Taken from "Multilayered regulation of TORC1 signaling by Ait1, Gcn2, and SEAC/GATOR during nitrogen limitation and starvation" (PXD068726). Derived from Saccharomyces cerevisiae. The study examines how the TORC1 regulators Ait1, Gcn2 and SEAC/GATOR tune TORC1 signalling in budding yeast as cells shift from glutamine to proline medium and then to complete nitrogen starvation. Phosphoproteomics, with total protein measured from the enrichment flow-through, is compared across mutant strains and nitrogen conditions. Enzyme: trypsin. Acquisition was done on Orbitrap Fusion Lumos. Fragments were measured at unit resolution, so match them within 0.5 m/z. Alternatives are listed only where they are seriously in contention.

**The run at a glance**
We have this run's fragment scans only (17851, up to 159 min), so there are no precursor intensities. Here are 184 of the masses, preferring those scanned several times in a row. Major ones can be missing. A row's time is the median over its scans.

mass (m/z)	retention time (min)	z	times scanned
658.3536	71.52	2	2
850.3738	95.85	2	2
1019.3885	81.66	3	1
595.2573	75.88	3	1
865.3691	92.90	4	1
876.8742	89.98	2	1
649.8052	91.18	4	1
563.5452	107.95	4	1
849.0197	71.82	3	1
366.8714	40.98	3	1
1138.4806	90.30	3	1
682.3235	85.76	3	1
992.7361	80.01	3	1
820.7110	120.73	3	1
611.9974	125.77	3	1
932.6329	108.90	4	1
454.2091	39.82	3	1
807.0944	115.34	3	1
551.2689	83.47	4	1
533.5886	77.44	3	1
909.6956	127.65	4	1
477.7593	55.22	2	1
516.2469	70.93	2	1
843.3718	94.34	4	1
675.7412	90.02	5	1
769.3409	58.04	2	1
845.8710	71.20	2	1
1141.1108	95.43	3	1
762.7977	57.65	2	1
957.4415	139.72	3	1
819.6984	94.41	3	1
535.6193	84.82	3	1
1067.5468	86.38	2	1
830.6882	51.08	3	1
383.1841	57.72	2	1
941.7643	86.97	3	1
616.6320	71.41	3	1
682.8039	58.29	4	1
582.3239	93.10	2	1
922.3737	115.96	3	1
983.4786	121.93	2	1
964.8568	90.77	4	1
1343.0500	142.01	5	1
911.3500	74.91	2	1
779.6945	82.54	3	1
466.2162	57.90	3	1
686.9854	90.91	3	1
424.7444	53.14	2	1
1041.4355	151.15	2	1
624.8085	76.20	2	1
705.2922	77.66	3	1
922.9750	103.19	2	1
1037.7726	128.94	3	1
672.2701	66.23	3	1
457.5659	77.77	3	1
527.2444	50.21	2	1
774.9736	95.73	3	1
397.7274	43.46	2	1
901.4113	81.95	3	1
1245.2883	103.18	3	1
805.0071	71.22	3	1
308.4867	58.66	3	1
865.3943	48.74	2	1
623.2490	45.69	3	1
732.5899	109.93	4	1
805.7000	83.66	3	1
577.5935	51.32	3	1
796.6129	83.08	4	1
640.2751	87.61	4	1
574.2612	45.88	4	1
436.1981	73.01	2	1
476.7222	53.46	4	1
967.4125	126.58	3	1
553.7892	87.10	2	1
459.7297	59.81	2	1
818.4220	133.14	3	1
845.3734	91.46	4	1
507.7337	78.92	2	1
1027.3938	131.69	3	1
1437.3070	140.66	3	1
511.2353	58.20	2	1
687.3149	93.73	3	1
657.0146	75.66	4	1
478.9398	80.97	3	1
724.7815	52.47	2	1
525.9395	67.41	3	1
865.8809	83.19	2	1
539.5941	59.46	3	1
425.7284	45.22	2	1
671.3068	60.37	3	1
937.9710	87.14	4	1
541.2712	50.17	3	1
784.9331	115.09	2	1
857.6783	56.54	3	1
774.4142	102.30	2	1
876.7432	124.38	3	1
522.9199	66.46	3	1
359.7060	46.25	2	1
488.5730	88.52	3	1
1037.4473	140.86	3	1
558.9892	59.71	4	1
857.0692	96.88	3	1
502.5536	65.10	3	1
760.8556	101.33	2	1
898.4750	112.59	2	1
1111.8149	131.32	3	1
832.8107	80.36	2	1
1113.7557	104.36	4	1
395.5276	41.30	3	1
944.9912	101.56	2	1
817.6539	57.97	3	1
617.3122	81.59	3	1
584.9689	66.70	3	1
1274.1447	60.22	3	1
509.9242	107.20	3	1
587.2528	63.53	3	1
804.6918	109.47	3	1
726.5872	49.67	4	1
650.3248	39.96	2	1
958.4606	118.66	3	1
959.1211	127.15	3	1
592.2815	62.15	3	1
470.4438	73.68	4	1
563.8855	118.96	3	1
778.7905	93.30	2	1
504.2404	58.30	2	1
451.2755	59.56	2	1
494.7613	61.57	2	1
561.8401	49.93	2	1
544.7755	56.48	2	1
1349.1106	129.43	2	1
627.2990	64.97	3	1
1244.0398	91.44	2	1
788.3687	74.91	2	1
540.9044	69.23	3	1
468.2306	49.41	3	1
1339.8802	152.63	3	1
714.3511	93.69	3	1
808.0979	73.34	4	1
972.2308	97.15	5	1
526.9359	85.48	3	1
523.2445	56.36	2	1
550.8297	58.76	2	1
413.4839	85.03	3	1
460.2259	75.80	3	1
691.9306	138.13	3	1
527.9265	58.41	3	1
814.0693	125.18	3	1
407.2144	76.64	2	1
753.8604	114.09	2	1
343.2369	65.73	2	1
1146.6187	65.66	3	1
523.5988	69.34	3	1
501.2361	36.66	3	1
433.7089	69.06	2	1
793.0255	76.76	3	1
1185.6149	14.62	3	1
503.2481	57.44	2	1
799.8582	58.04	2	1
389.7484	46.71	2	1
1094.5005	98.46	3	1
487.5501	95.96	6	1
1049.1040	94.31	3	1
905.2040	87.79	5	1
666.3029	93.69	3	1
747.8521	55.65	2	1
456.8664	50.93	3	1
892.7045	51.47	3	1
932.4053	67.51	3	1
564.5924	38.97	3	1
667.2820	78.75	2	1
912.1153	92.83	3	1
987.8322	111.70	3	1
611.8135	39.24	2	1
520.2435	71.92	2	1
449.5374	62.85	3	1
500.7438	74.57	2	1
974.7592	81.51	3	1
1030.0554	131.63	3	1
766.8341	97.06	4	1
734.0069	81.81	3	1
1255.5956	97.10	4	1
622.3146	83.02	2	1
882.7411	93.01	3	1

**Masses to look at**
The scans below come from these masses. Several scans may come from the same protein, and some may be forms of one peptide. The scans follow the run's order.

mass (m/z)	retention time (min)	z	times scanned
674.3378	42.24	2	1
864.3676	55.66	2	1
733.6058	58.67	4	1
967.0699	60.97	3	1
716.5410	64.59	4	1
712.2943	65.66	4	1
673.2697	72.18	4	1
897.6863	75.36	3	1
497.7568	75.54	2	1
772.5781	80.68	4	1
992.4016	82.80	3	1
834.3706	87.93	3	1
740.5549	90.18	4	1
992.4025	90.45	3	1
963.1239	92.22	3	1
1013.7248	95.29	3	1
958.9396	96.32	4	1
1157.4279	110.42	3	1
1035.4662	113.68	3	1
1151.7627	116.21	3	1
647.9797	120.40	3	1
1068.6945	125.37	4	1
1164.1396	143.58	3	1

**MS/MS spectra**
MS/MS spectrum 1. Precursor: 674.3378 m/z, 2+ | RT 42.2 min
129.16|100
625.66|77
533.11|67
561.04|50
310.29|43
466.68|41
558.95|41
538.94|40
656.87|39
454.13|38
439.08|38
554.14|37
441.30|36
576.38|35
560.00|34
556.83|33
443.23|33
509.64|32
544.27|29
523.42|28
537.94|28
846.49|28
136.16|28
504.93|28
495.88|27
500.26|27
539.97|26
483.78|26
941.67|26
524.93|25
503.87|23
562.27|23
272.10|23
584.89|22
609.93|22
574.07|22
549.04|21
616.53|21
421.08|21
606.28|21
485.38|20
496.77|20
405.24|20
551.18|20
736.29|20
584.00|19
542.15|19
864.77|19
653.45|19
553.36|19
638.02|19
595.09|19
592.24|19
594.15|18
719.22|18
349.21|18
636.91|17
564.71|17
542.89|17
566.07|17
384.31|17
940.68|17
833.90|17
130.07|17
Rank 1: VS[+79.9663]AKKTVDEYK (75%) or VSAKKT[+79.9663]VDEYK (25%)
Positional isomers that this scan does not fully resolve.
Peak identities for the leading candidate: 129.16 = y1-H2O; 136.16 = Imm-Y; 310.29 = y2; 439.08 = y3; 554.14 = y4; 594.15 = b5; 625.66 = parent-H3PO4++; 653.45 = y5

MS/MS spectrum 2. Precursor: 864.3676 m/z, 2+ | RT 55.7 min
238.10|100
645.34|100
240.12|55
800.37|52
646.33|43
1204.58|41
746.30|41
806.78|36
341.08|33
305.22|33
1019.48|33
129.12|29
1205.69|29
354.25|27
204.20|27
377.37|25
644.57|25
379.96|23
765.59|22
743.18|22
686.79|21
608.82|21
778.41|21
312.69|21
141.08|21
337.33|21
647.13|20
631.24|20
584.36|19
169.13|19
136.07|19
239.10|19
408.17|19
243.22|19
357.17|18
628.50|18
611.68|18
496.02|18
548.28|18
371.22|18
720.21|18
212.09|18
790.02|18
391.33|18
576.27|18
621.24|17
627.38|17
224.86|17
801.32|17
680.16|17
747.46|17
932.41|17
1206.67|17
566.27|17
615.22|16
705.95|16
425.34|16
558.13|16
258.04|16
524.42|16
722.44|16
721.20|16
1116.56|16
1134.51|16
Rank 1: STS[+79.9663]PAANSADTPNETGK (75%) or S[+79.9663]TSPAANSADTPNETGK (15%) or ST[+79.9663]SPAANSADTPNETGK (5%)
Positional isomers that this scan does not fully resolve.
Peak identities for the leading candidate: 129.12 = y1-H2O; 204.20 = y2; 258.04 = b3-H3PO4; 305.22 = y3; 548.28 = y5; 627.38 = y6-H2O; 645.34 = y6; 646.33 = y6 13C; 746.30 = y7; 747.46 = y7 13C; 932.41 = y9; 1019.48 = y10; 1204.58 = y12; 1205.69 = y12 13C

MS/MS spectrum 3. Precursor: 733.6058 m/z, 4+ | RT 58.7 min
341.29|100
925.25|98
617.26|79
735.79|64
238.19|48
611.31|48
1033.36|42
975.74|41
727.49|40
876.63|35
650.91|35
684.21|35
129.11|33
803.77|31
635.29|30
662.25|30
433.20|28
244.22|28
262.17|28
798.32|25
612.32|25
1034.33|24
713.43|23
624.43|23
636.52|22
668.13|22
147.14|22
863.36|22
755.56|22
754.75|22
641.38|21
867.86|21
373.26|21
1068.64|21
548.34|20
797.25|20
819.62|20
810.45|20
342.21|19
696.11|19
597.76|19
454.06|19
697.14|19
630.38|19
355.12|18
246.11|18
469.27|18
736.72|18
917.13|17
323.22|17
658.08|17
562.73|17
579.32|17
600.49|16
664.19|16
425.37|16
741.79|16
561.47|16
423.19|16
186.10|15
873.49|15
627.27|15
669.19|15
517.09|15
Rank 1: STSPAANS[+79.9663]ADTPNETGKRPLEEEKPPK (50%) or S[+79.9663]TSPAANSADTPNETGKRPLEEEKPPK (20%) or STS[+79.9663]PAANSADTPNETGKRPLEEEKPPK (15%) or ST[+79.9663]SPAANSADTPNETGKRPLEEEKPPK (5%)
Positional isomers that this scan does not fully resolve.
Peak identities for the leading candidate: 129.11 = y1-H2O; 147.14 = y1; 244.22 = y2; 323.22 = y3-H2O; 341.29 = y3; 355.12 = b4-H2O; 373.26 = b4; 469.27 = y4; 611.31 = b7-H2O or y16-H2O+++; 617.26 = y16+++; 650.91 = y17+++; 727.49 = y6; 735.79 = b21+++ or y20-H3PO4+++; 819.62 = y14++; 876.63 = y15++; 925.25 = y16++; 975.74 = y17++; 1033.36 = y18++; 1068.64 = y19++

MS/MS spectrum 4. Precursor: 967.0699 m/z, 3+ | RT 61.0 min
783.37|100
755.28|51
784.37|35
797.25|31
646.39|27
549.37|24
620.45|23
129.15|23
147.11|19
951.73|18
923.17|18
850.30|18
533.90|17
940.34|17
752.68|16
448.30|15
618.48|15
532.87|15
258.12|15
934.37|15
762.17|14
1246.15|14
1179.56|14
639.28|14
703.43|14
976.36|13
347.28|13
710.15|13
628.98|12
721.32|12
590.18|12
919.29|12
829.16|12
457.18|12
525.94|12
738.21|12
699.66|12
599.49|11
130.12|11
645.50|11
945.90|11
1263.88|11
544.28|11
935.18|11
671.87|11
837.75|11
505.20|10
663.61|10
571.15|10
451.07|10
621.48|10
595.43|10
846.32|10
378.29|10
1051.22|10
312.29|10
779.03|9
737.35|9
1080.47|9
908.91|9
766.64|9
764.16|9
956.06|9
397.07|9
Rank 1: TRDC[+57.0215]LHPS[+79.9663]DDENGNQETETATTAEK (98%)
Peak identities: 129.15 = y1-H2O; 147.11 = y1; 258.12 = b2 or y2-H2O; 347.28 = y3; 448.30 = y4; 532.87 = b9-H3PO4++; 549.37 = y5; 590.18 = b10-H3PO4++; 620.45 = y6; 621.48 = y6 13C; 639.28 = b10++; 646.39 = b5; 703.43 = y7-H2O; 721.32 = y7; 783.37 = b6; 784.37 = b6 13C; 797.25 = b14-H3PO4++; 846.32 = b14++; 850.30 = y8; 976.36 = b17-H3PO4++; 1080.47 = y10; 1179.56 = b10-H3PO4; 1263.88 = y22++ or b23-H3PO4++

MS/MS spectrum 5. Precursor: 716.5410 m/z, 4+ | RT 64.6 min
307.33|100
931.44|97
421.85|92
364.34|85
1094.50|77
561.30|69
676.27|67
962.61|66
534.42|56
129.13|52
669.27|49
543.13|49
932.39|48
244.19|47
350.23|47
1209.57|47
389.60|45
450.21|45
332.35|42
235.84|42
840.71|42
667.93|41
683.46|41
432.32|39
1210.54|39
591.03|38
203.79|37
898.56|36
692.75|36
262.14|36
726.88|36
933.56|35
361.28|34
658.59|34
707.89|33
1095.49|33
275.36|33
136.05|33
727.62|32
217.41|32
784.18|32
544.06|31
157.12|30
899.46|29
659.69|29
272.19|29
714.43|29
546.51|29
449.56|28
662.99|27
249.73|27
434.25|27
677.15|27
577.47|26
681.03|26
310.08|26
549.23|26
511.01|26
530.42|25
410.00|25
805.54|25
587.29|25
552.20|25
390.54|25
Rank 1: RGM[+15.9949]HDNN[+0.9840]GADLDDKDYGS[+79.9663]EDEAVSR (80%) or RGM[+15.9949]HDN[+0.9840]NGADLDDKDYGS[+79.9663]EDEAVSR (10%)
Peak identities for the leading candidate: 129.13 = a1; 136.05 = Imm-Y; 157.12 = y1-H2O; 249.73 = b4++; 262.14 = y2; 307.33 = b5++; 361.28 = y3; 364.34 = b6++; 421.85 = b7++; 432.32 = y4; 450.21 = b8++; 561.30 = y5; 676.27 = y6; 677.15 = y6 13C; 805.54 = y7; 931.44 = y9-H3PO4; 932.39 = y9-H3PO4 13C; 1094.50 = b19++ or y10-H3PO4; 1209.57 = y11-H3PO4; 1210.54 = y11-H3PO4 13C

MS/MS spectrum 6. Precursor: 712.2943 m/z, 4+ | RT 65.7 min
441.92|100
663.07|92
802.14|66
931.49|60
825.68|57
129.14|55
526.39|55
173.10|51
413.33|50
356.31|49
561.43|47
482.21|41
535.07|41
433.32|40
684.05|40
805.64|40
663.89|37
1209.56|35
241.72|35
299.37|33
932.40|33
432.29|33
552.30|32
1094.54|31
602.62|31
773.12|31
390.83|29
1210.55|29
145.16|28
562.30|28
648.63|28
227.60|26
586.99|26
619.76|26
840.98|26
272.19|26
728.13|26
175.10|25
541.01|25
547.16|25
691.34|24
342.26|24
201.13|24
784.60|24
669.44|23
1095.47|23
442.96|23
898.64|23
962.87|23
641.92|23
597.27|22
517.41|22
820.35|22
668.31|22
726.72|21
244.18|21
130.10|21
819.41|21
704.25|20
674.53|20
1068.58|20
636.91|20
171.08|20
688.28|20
Rank 1: RGMHDNNGADLDDKDYGS[+79.9663]EDEAVSR (95%)
Peak identities: 129.14 = a1; 173.10 = b3++; 175.10 = y1; 241.72 = b4++; 244.18 = y2-H2O; 299.37 = b5++; 356.31 = b6++; 413.33 = b7++; 432.29 = y4; 433.32 = b12+++; 441.92 = b8++; 482.21 = b4; 535.07 = b10++; 561.43 = y5; 597.27 = b5; 669.44 = y12-H3PO4++; 688.28 = parent-H3PO4++++; 784.60 = y14-H3PO4++; 805.64 = y7; 840.98 = y15-H3PO4++; 898.64 = y16-H3PO4++; 931.49 = y9-H3PO4; 932.40 = y9-H3PO4 13C; 962.87 = y18-H3PO4++; 1068.58 = b10 or y19++; 1094.54 = y10-H3PO4 or b20-H3PO4++; 1209.56 = y11-H3PO4; 1210.55 = y11-H3PO4 13C

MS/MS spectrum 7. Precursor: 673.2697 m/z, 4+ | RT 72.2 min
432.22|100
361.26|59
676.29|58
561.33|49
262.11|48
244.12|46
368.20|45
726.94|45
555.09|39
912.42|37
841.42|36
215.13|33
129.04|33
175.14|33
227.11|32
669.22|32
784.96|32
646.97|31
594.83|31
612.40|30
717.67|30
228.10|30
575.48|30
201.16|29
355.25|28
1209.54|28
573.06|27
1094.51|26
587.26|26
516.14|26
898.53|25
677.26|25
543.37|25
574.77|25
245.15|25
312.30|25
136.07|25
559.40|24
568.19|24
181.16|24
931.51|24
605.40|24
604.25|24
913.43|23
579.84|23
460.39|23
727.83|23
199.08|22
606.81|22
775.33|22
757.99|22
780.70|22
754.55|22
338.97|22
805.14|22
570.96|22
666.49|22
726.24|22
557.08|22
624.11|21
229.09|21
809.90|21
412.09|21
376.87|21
Against scan 6, this peptide measures about 156.10 Da lighter. Shared peaks include that scan's y1, y4 and y5.
Rank 1: GMHDNNGADLDDKDYGS[+79.9663]EDEAVSR (99%)
Peak identities: 136.07 = Imm-Y; 175.14 = y1; 181.16 = y3++; 262.11 = y2; 361.26 = y3; 432.22 = y4; 555.09 = b5; 561.33 = y5; 570.96 = b11++; 605.40 = y11-H3PO4++; 669.22 = b6; 676.29 = y6; 677.26 = y6 13C; 726.24 = b7; 726.94 = y13-H3PO4++; 898.53 = y16-H3PO4++; 912.42 = b9; 913.43 = b9 13C; 1094.51 = y10-H3PO4; 1209.54 = b23-H3PO4++ or y11-H3PO4

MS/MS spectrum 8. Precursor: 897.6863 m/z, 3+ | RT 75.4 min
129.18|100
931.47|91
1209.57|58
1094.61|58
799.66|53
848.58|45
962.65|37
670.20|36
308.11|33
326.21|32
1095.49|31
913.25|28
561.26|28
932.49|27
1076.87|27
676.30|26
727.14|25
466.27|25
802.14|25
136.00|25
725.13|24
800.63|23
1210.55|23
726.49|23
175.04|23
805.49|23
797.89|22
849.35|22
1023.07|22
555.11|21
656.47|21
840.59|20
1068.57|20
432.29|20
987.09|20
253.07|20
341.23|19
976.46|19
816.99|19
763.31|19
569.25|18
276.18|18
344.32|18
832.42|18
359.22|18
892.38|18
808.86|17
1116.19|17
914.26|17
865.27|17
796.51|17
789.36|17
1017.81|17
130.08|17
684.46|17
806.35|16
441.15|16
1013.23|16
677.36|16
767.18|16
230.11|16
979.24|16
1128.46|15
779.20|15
Compared with scan 7, this peptide measures about 0.99 Da heavier. Shared peaks include scan 7's b5, y1, y4, y5 and y6.
Rank 1: GMHDNN[+0.9840]GADLDDKDY[+79.9663]GSEDEAVSR (75%) or GMHDNNGADLDDKDYGS[+79.9663]EDEAVSR selected as M+1 (10%)
Peak identities for the leading candidate: 175.04 = y1; 308.11 = b3-H2O; 326.21 = b3; 432.29 = y4; 441.15 = b4; 555.11 = b5; 561.26 = y5; 670.20 = b6; 676.30 = y6; 727.14 = b7; 892.38 = y8; 913.25 = b9; 914.26 = b9 13C

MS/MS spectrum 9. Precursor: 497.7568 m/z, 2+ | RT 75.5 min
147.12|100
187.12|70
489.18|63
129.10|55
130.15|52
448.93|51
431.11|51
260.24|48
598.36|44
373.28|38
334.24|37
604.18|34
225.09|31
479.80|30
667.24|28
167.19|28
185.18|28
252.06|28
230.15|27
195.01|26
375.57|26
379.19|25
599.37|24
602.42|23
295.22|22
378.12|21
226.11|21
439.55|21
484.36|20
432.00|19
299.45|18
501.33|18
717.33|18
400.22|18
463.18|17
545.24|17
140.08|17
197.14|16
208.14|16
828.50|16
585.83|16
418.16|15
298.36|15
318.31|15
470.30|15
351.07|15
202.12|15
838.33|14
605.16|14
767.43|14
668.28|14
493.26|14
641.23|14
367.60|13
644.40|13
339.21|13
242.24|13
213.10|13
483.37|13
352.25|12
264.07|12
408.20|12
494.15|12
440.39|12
Rank 1: QTS[+79.9663]PQLLK (99%)
Peak identities: 129.10 = y1-H2O; 147.12 = y1; 202.12 = a2; 213.10 = b2-NH3; 230.15 = b2; 260.24 = y2; 334.24 = y6-H3PO4++; 373.28 = y3; 379.19 = b3-H2O; 448.93 = parent-H3PO4++; 484.36 = y4-NH3; 501.33 = y4; 598.36 = y5; 604.18 = b5-H2O; 717.33 = b6-H2O

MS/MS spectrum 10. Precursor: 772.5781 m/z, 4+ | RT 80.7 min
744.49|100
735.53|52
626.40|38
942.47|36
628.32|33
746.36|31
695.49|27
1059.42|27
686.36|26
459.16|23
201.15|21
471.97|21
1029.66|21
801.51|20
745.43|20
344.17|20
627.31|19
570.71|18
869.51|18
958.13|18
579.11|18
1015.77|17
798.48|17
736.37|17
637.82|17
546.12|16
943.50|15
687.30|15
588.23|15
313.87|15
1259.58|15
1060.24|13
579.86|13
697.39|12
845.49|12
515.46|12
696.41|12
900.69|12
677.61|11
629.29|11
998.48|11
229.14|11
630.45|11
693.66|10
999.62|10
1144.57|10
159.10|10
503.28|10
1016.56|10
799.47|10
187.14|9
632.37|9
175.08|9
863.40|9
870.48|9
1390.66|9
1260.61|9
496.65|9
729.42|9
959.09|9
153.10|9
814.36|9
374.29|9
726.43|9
Rank 1: ESVHNHS[+79.9663]DGDDVDIPMDDSPVNEEARK (55%) or ES[+79.9663]VHNHSDGDDVDIPMDDSPVNEEARK (45%)
Positional isomers that this scan does not fully resolve.
Peak identities for the leading candidate: 374.29 = y3; 471.97 = y8++; 496.65 = b13+++ or y13+++; 503.28 = y4; 515.46 = y9++; 588.23 = b11-H3PO4++; 628.32 = b11-H2O++; 632.37 = y5; 686.36 = b6-H2O; 687.30 = b6-H2O 13C; 729.42 = y6-NH3; 735.53 = b13-H2O++ or y13-H2O++; 744.49 = y13++ or b13++; 746.36 = y6; 845.49 = y7; 942.47 = y8; 943.50 = y8 13C; 1029.66 = y9; 1144.57 = y10; 1259.58 = y11; 1260.61 = y11 13C; 1390.66 = y12

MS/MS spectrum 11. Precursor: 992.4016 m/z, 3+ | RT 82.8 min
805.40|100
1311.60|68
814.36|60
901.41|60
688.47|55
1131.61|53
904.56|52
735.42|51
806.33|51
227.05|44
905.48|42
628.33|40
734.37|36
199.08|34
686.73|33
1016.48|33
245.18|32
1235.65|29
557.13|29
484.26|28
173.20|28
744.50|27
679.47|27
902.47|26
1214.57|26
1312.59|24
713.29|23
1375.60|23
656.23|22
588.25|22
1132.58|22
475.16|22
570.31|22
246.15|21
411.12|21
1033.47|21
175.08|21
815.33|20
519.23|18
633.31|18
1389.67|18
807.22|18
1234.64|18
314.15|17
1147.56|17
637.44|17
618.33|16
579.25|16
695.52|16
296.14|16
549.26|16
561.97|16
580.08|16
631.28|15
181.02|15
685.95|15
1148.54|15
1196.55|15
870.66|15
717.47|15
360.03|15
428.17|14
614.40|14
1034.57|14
Rank 1: ES[+79.9663]VHNHSDGDDVDIPM[+15.9949]DDSPVNEEAR (65%) or ESVHNHS[+79.9663]DGDDVDIPM[+15.9949]DDSPVNEEAR (30%)
Positional isomers that this scan does not fully resolve.
Peak identities for the leading candidate: 175.08 = y1; 199.08 = b2-H3PO4; 549.26 = b5-H3PO4; 588.25 = b11-H3PO4++; 618.33 = y5; 637.44 = b11++; 686.73 = b12++; 688.47 = y12++; 695.52 = b13-H3PO4++; 717.47 = y6; 735.42 = b13-H2O++; 744.50 = b13++; 814.36 = y7; 815.33 = y7 13C; 901.41 = y8; 902.47 = y8 13C; 1016.48 = y9; 1131.61 = y10; 1132.58 = y10 13C; 1375.60 = y12

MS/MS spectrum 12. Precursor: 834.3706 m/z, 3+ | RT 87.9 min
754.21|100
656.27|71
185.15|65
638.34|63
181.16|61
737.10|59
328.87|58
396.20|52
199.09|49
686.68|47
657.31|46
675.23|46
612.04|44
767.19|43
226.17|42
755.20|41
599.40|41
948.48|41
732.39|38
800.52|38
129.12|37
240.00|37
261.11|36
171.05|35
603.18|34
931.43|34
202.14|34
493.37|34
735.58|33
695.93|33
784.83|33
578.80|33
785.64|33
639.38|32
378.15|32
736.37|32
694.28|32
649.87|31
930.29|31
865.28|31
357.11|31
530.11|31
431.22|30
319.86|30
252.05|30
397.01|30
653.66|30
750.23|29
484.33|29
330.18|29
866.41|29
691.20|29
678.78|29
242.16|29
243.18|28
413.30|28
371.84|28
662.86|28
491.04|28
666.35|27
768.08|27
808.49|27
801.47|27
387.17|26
Rank 1: LGM[+15.9949]TEDSPTPTASSNIEPQTS[+79.9663]NK (85%) or LGM[+15.9949]TEDSPTPTASSNIEPQT[+79.9663]SNK (15%)
Positional isomers that this scan does not fully resolve.
Peak identities for the leading candidate: 129.12 = y1-H2O; 171.05 = b2; 261.11 = y2; 330.18 = y3-H3PO4; 431.22 = y4-H3PO4; 656.27 = y6-H3PO4; 678.78 = y12++; 750.23 = b7; 754.21 = y6; 755.20 = y6 13C; 948.48 = b9

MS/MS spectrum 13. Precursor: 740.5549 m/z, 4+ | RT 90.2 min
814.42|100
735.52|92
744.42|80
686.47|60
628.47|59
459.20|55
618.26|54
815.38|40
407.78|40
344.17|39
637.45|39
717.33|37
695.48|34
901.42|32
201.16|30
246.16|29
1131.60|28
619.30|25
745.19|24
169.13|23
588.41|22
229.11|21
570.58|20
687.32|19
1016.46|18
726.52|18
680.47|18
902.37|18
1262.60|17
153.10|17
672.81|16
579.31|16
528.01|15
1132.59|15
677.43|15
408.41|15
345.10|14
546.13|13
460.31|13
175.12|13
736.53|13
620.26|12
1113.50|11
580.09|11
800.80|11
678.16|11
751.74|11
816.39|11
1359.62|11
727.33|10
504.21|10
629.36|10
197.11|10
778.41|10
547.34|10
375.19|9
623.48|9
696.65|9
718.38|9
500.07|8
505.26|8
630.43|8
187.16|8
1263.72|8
Rank 1: ESVHNHS[+79.9663]DGDDVDIPMDDSPVNEEAR (65%) or ES[+79.9663]VHNHSDGDDVDIPMDDSPVNEEAR (35%)
Positional isomers that this scan does not fully resolve.
Peak identities for the leading candidate: 175.12 = y1; 229.11 = y2-NH3; 246.16 = y2; 375.19 = y3; 407.78 = y7++; 504.21 = y4; 588.41 = b11-H3PO4++; 618.26 = y5; 619.30 = y5 13C; 637.45 = b11++; 680.47 = y12++; 695.48 = b13-H3PO4++; 717.33 = y6; 718.38 = y6 13C; 744.42 = b13++; 751.74 = b14-H3PO4++; 800.80 = b14++ or b15-H3PO4++; 814.42 = y7; 815.38 = y7 13C; 901.42 = y8; 902.37 = y8 13C; 1016.46 = y9; 1113.50 = y10-H2O or b20-NH3++; 1131.60 = y10; 1132.59 = y10 13C; 1262.60 = y11; 1263.72 = y11 13C; 1359.62 = y12

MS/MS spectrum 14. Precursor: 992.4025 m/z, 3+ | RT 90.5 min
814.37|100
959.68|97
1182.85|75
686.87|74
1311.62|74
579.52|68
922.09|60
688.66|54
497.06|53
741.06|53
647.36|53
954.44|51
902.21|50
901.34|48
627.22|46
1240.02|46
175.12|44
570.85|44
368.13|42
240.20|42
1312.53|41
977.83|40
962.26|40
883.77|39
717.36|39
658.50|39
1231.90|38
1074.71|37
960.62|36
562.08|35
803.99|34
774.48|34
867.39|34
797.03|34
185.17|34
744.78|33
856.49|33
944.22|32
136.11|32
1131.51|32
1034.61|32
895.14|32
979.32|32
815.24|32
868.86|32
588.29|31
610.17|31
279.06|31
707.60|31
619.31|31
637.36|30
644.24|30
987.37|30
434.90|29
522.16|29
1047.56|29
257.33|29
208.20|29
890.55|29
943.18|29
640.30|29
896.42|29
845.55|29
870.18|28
Rank 1: ES[+79.9663]VHNHSDGDDVDIPM[+15.9949]DDSPVNEEAR (75%) or ESVHNHS[+79.9663]DGDDVDIPM[+15.9949]DDSPVNEEAR (25%)
Positional isomers that this scan does not fully resolve.
Peak identities for the leading candidate: 175.12 = y1; 279.06 = b2-H2O; 368.13 = a3; 522.16 = b9++; 588.29 = b11-H3PO4++; 637.36 = b11++; 647.36 = b5; 686.87 = b12++; 717.36 = y6; 814.37 = y7; 815.24 = y7 13C; 901.34 = y8; 959.68 = parent-H3PO4+++; 1131.51 = y10

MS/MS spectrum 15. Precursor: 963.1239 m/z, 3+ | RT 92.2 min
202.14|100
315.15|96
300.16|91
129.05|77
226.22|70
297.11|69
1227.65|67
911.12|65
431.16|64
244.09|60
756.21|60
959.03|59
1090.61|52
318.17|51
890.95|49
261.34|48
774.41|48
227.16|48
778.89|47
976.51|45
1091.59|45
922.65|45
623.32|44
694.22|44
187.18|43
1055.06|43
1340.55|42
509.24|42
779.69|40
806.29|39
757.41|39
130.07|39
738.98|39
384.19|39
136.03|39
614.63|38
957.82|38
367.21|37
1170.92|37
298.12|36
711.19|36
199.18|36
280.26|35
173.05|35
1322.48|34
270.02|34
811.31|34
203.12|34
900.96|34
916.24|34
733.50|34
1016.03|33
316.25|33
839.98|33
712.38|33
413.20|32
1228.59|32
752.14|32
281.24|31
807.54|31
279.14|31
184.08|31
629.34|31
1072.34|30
Rank 1: NSLSETLLNSNDDGSIHNSDQNTGLNK (90%)
Peak identities: 202.14 = b2; 261.34 = y2; 315.15 = b3; 431.16 = y4; 774.41 = y7; 976.51 = y9; 1072.34 = y20++; 1090.61 = y10; 1091.59 = y10 13C; 1227.65 = y11; 1228.59 = y11 13C

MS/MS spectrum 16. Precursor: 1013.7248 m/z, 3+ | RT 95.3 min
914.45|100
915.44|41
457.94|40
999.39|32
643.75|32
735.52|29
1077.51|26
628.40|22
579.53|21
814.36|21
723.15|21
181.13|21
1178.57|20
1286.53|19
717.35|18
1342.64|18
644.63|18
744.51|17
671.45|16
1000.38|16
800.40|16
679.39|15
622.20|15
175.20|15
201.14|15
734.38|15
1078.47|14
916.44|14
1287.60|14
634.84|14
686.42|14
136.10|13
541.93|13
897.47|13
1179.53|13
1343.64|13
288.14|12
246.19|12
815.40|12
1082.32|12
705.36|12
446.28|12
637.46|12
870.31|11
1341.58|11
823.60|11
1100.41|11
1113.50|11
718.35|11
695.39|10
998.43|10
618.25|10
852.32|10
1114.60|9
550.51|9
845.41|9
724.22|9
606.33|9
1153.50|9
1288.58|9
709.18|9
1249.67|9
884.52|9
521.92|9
Rank 1: ES[+79.9663]VHNHSDGDDVDIPMDDS[+79.9663]PVNEEAR (55%) or ESVHNHS[+79.9663]DGDDVDIPMDDS[+79.9663]PVNEEAR (35%) or ES[+79.9663]VHNHS[+79.9663]DGDDVDIPMDDSPVNEEAR (10%)
Positional isomers that this scan does not fully resolve.
Peak identities for the leading candidate: 175.20 = y1; 246.19 = y2; 606.33 = y10++; 618.25 = y5; 637.46 = b11++; 686.42 = b6-H3PO4; 695.39 = b13-H3PO4++; 717.35 = y6; 718.35 = y6 13C; 735.52 = b13-H2O++; 744.51 = b13++; 800.40 = b15-H3PO4++; 814.36 = y7; 815.40 = y7 13C; 998.43 = y9-H3PO4; 999.39 = y17++; 1113.50 = y10-H3PO4 or b19++; 1341.58 = y12-H3PO4; 1342.64 = y11; 1343.64 = y11 13C

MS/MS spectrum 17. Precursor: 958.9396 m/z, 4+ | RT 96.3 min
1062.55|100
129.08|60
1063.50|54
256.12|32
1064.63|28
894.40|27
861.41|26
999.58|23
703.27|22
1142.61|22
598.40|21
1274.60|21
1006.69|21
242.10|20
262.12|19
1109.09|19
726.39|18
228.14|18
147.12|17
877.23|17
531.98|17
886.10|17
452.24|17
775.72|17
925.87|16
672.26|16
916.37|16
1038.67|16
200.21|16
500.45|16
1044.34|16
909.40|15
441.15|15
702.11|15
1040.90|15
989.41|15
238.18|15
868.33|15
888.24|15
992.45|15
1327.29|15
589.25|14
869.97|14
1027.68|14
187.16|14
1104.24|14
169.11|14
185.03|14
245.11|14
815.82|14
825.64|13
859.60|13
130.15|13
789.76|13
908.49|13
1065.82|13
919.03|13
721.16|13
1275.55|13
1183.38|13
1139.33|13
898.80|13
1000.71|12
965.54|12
Rank 1: VSSAFNITDENSGESGGKGEIKSPS[+79.9663]PDPASLSSESER (65%) or VSSAFNITDENSGESGGKGEIKS[+79.9663]PSPDPASLSSESER (20%)
Positional isomers that this scan does not fully resolve.
Peak identities for the leading candidate: 169.11 = b2-H2O; 187.16 = b2; 256.12 = b3-H2O; 531.98 = y10++; 886.10 = y26+++ or b26+++; 894.40 = y8; 965.54 = y9; 1040.90 = b21++; 1062.55 = y10; 1063.50 = y10 13C; 1274.60 = y12; 1275.55 = y12 13C

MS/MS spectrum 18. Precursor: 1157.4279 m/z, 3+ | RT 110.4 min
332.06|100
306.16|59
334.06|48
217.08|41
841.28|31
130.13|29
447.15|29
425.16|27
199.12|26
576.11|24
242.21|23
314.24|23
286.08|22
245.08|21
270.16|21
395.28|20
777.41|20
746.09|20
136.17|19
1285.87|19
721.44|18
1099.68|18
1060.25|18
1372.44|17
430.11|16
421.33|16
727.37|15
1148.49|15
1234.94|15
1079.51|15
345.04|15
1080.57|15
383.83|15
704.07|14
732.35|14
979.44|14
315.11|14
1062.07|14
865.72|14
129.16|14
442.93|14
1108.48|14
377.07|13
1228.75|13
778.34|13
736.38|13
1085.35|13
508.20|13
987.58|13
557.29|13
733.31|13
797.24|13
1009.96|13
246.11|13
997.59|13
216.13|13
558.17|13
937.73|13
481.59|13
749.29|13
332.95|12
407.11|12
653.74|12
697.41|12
Rank 1: M[+15.9949]WLEQHPDGVTNEY[+79.9663]QGPRSDDEDDEDS[+79.9663]E selected as M+1 (40%) or M[+15.9949]WLEQHPDGVTNEYQGPRS[+79.9663]DDEDDEDS[+79.9663]E selected as M+1 (35%) or M[+15.9949]WLEQHPDGVT[+79.9663]NEYQGPRSDDEDDEDS[+79.9663]E selected as M+1 (10%)
Positional isomers that this scan does not fully resolve.
Peak identities for the leading candidate: 217.08 = y2-H3PO4; 306.16 = a2; 332.06 = y3-H3PO4; 334.06 = b2; 421.33 = b6++; 430.11 = y3; 447.15 = b3; 576.11 = y5-H3PO4 or b4; 777.41 = b13++; 841.28 = b6

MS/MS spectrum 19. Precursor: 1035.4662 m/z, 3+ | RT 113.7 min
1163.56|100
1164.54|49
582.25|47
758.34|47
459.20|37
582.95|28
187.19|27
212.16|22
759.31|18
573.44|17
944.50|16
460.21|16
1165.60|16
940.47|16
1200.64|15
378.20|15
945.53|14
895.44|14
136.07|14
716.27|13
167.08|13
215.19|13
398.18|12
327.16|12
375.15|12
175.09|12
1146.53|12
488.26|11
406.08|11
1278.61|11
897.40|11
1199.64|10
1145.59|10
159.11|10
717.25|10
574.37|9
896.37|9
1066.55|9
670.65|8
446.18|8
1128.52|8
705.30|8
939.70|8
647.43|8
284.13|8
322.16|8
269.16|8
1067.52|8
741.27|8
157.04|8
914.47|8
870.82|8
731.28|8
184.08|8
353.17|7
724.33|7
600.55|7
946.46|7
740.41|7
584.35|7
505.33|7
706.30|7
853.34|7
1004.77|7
Rank 1: TLS[+79.9663]NPNDFQEPNYLLDPGNHPSDHFR (90%) or T[+79.9663]LSNPNDFQEPNYLLDPGNHPSDHFR (5%)
Positional isomers that this scan does not fully resolve.
Peak identities for the leading candidate: 136.07 = Imm-Y; 157.04 = y1-H2O; 175.09 = y1; 187.19 = a2; 215.19 = b2; 284.13 = b3-H3PO4; 322.16 = y2; 398.18 = b4-H3PO4; 459.20 = y3; 505.33 = y8++; 582.25 = y10++; 724.33 = b7-H3PO4; 740.41 = y6-H2O; 741.27 = y6-NH3; 758.34 = y6; 759.31 = y6 13C; 895.44 = y7; 896.37 = y7 13C; 1004.77 = y17++; 1066.55 = y9; 1128.52 = b10-H3PO4; 1145.59 = y10-H2O; 1146.53 = y10-NH3; 1163.56 = y10; 1164.54 = y10 13C; 1199.64 = y20++; 1278.61 = y11

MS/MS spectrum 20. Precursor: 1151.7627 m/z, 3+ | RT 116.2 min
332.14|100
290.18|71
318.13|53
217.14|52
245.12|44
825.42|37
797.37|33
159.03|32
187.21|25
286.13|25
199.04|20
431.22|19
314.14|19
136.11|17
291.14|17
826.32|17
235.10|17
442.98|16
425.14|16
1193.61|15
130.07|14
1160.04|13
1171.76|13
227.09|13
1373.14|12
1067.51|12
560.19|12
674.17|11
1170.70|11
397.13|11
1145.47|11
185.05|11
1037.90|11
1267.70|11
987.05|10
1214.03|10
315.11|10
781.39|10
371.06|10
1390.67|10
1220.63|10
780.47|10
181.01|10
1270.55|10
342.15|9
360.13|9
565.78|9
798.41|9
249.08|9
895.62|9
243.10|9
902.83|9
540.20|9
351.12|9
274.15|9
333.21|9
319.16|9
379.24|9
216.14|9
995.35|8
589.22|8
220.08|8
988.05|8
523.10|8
Rank 1: MWLEQHPDGVTNEYQGPRS[+79.9663]DDEDDEDS[+79.9663]E (20%) or MWLEQHPDGVT[+79.9663]NEY[+79.9663]QGPRSDDEDDEDSE (20%) or MWLEQHPDGVT[+79.9663]NEYQGPRS[+79.9663]DDEDDEDSE (15%) or MWLEQHPDGVT[+79.9663]NEYQGPRSDDEDDEDS[+79.9663]E (10%)
Positional isomers that this scan does not fully resolve.
Peak identities for the leading candidate: 130.07 = y1-H2O; 136.11 = Imm-Y; 159.03 = Imm-W; 217.14 = y2-H3PO4; 290.18 = a2; 318.13 = b2; 332.14 = y3-H3PO4; 431.22 = b3; 560.19 = b4; 674.17 = y5; 797.37 = a6; 825.42 = b6; 826.32 = b6 13C; 1160.04 = y20-H3PO4++; 1193.61 = b10; 1390.67 = b23++ or b12-H2O

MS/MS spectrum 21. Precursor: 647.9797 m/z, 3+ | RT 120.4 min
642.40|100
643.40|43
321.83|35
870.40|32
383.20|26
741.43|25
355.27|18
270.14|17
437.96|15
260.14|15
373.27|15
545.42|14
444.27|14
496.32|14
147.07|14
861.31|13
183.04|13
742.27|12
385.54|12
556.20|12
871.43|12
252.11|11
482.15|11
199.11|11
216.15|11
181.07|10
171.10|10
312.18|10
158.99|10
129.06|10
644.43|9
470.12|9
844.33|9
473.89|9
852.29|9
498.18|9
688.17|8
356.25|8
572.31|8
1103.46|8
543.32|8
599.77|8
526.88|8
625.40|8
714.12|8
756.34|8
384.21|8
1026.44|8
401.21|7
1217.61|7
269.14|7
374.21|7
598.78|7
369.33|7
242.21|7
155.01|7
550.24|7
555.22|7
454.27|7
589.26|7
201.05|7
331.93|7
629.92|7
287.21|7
Rank 1: ASQSSDSES[+79.9663]IEVPTAILK (55%) or ASQSSDS[+79.9663]ESIEVPTAILK (25%) or ASQSS[+79.9663]DSESIEVPTAILK (15%) or ASQS[+79.9663]SDSESIEVPTAILK (5%)
Positional isomers that this scan does not fully resolve.
Peak identities for the leading candidate: 129.06 = y1-H2O; 147.07 = y1; 158.99 = b2; 242.21 = y2-H2O; 260.14 = y2; 269.14 = b3-H2O; 270.14 = b3-NH3; 287.21 = b3; 321.83 = y6++; 355.27 = y3-H2O; 373.27 = y3; 444.27 = y4; 526.88 = y10-H3PO4++; 545.42 = y5; 625.40 = y6-NH3; 642.40 = y6; 643.40 = y6 13C; 741.43 = y7; 742.27 = y7 13C; 861.31 = b9-H3PO4; 870.40 = y8; 871.43 = y8 13C; 1103.46 = b11-H3PO4

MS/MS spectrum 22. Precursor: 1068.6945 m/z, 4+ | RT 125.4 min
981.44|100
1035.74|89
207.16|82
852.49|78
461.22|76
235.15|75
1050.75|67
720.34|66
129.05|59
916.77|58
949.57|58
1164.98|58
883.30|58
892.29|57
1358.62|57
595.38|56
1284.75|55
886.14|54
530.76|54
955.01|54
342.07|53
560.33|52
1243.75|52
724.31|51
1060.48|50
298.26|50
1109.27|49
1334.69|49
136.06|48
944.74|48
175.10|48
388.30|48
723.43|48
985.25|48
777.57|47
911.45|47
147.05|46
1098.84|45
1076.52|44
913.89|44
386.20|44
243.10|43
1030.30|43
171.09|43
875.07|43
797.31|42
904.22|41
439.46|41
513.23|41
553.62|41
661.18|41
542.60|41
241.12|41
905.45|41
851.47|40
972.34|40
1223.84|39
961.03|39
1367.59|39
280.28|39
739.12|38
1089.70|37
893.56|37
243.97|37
Rank 1: QKQEIDEEERES[+79.9663]DEEEEEEDVDIDDFEEYVAQSR selected as M+1 (90%)
Peak identities: 136.06 = Imm-Y; 175.10 = y1; 461.22 = y4; 560.33 = y5; 723.43 = y6; 852.49 = y7; 981.44 = y8; 1030.30 = y17++; 1223.84 = y20++; 1358.62 = y11

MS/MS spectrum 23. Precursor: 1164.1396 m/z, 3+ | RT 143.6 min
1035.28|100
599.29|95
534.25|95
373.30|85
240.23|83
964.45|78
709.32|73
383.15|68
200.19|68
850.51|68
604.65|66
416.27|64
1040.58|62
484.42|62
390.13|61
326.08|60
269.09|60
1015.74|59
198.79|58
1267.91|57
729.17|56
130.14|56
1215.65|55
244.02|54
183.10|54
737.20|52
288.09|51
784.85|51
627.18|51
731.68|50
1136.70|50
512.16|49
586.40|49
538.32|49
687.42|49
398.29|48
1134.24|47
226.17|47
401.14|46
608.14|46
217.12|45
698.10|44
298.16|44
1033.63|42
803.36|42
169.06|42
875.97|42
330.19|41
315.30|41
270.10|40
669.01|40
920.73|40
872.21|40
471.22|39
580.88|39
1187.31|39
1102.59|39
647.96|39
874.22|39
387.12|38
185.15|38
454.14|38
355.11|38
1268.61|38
Rank 1: QASELPS[+79.9663]S[+79.9663]FDVNEGDGSESEETANIEAFNEK (25%) or QASELPS[+79.9663]SFDVNEGDGSES[+79.9663]EETANIEAFNEK (20%) or QASELPS[+79.9663]SFDVNEGDGS[+79.9663]ESEETANIEAFNEK (15%) or QASELPSS[+79.9663]FDVNEGDGSES[+79.9663]EETANIEAFNEK (15%)
Positional isomers that this scan does not fully resolve.
Peak identities for the leading candidate: 200.19 = b2; 390.13 = y3; 416.27 = b4; 608.14 = y5; 737.20 = y6; 850.51 = y7; 964.45 = y8; 1136.70 = y10

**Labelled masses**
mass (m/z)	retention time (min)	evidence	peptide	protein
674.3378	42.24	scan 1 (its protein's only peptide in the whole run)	VS[+79.9663]AKKTVDEYK (site uncertain)	RDI1 (rests on one peptide)
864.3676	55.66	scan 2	STS[+79.9663]PAANSADTPNETGK (site uncertain)	ARP4
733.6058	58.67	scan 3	STSPAANS[+79.9663]ADTPNETGKRPLEEEKPPK (site uncertain)	ARP4
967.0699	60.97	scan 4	TRDC[+57.0215]LHPS[+79.9663]DDENGNQETETATTAEK	FYV10
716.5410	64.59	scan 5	RGM[+15.9949]HDNN[+0.9840]GADLDDKDYGS[+79.9663]EDEAVSR (uncertain)	SAS10
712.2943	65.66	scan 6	RGMHDNNGADLDDKDYGS[+79.9663]EDEAVSR	SAS10
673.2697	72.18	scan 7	GMHDNNGADLDDKDYGS[+79.9663]EDEAVSR	SAS10
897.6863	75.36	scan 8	GMHDNN[+0.9840]GADLDDKDY[+79.9663]GSEDEAVSR (modification uncertain)	SAS10
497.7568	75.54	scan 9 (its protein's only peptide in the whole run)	QTS[+79.9663]PQLLK	BIG1 (rests on one peptide)
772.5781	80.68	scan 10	ESVHNHS[+79.9663]DGDDVDIPMDDSPVNEEARK (site uncertain)	HRB1
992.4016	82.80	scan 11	ES[+79.9663]VHNHSDGDDVDIPM[+15.9949]DDSPVNEEAR (site uncertain)	HRB1
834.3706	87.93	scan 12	LGM[+15.9949]TEDSPTPTASSNIEPQTS[+79.9663]NK (site uncertain)	VPS13
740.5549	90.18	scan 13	ESVHNHS[+79.9663]DGDDVDIPMDDSPVNEEAR (site uncertain)	HRB1
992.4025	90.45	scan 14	ES[+79.9663]VHNHSDGDDVDIPM[+15.9949]DDSPVNEEAR (site uncertain)	HRB1
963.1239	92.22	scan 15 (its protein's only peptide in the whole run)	NSLSETLLNSNDDGSIHNSDQNTGLNK	SNU71 (rests on one peptide)
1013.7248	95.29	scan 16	ES[+79.9663]VHNHSDGDDVDIPMDDS[+79.9663]PVNEEAR (site uncertain)	HRB1
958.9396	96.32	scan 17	VSSAFNITDENSGESGGKGEIKSPS[+79.9663]PDPASLSSESER (site uncertain)	VPS13
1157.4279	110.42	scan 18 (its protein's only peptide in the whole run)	M[+15.9949]WLEQHPDGVTNEY[+79.9663]QGPRSDDEDDEDS[+79.9663]E selected as M+1 (site uncertain)	FAP7 (rests on one peptide)
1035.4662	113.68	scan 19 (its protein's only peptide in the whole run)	TLS[+79.9663]NPNDFQEPNYLLDPGNHPSDHFR (site uncertain)	LCB3 (rests on one peptide)
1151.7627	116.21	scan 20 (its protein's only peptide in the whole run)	MWLEQHPDGVTNEYQGPRS[+79.9663]DDEDDEDS[+79.9663]E (only a guess)	FAP7, if the peptide is right (rests on one peptide)
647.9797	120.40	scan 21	ASQSSDSES[+79.9663]IEVPTAILK (site uncertain)	VPS13
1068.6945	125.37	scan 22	QKQEIDEEERES[+79.9663]DEEEEEEDVDIDDFEEYVAQSR selected as M+1	SAS10
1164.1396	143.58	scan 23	QASELPS[+79.9663]S[+79.9663]FDVNEGDGSESEETANIEAFNEK (only a guess)	SAS10, if the peptide is right

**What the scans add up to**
- Scans 2 and 3: 2 peptides of Actin-related protein 4 (ARP4, P80428). These scans cover residues 351-377 of its 489 residues.
- Scans 5, 6, 7, 8 and 22: 3 peptides of Something about silencing protein 10 (SAS10, Q12136). These scans cover residues 347-380 and 460-484 of its 610 residues. Scan 23 may belong here too.
- Scans 10, 11, 13, 14 and 16: 2 peptides of Serine/arginine (SR)-type shuttling mRNA binding protein HRB1 (HRB1, P38922). These scans cover residues 337-363 of its 454 residues.
- Scans 12, 17 and 21: 3 peptides of Intermembrane lipid transfer protein VPS13 (VPS13, Q07878). These scans cover residues 430-452, 1340-1376 and 1723-1740 of its 3144 residues.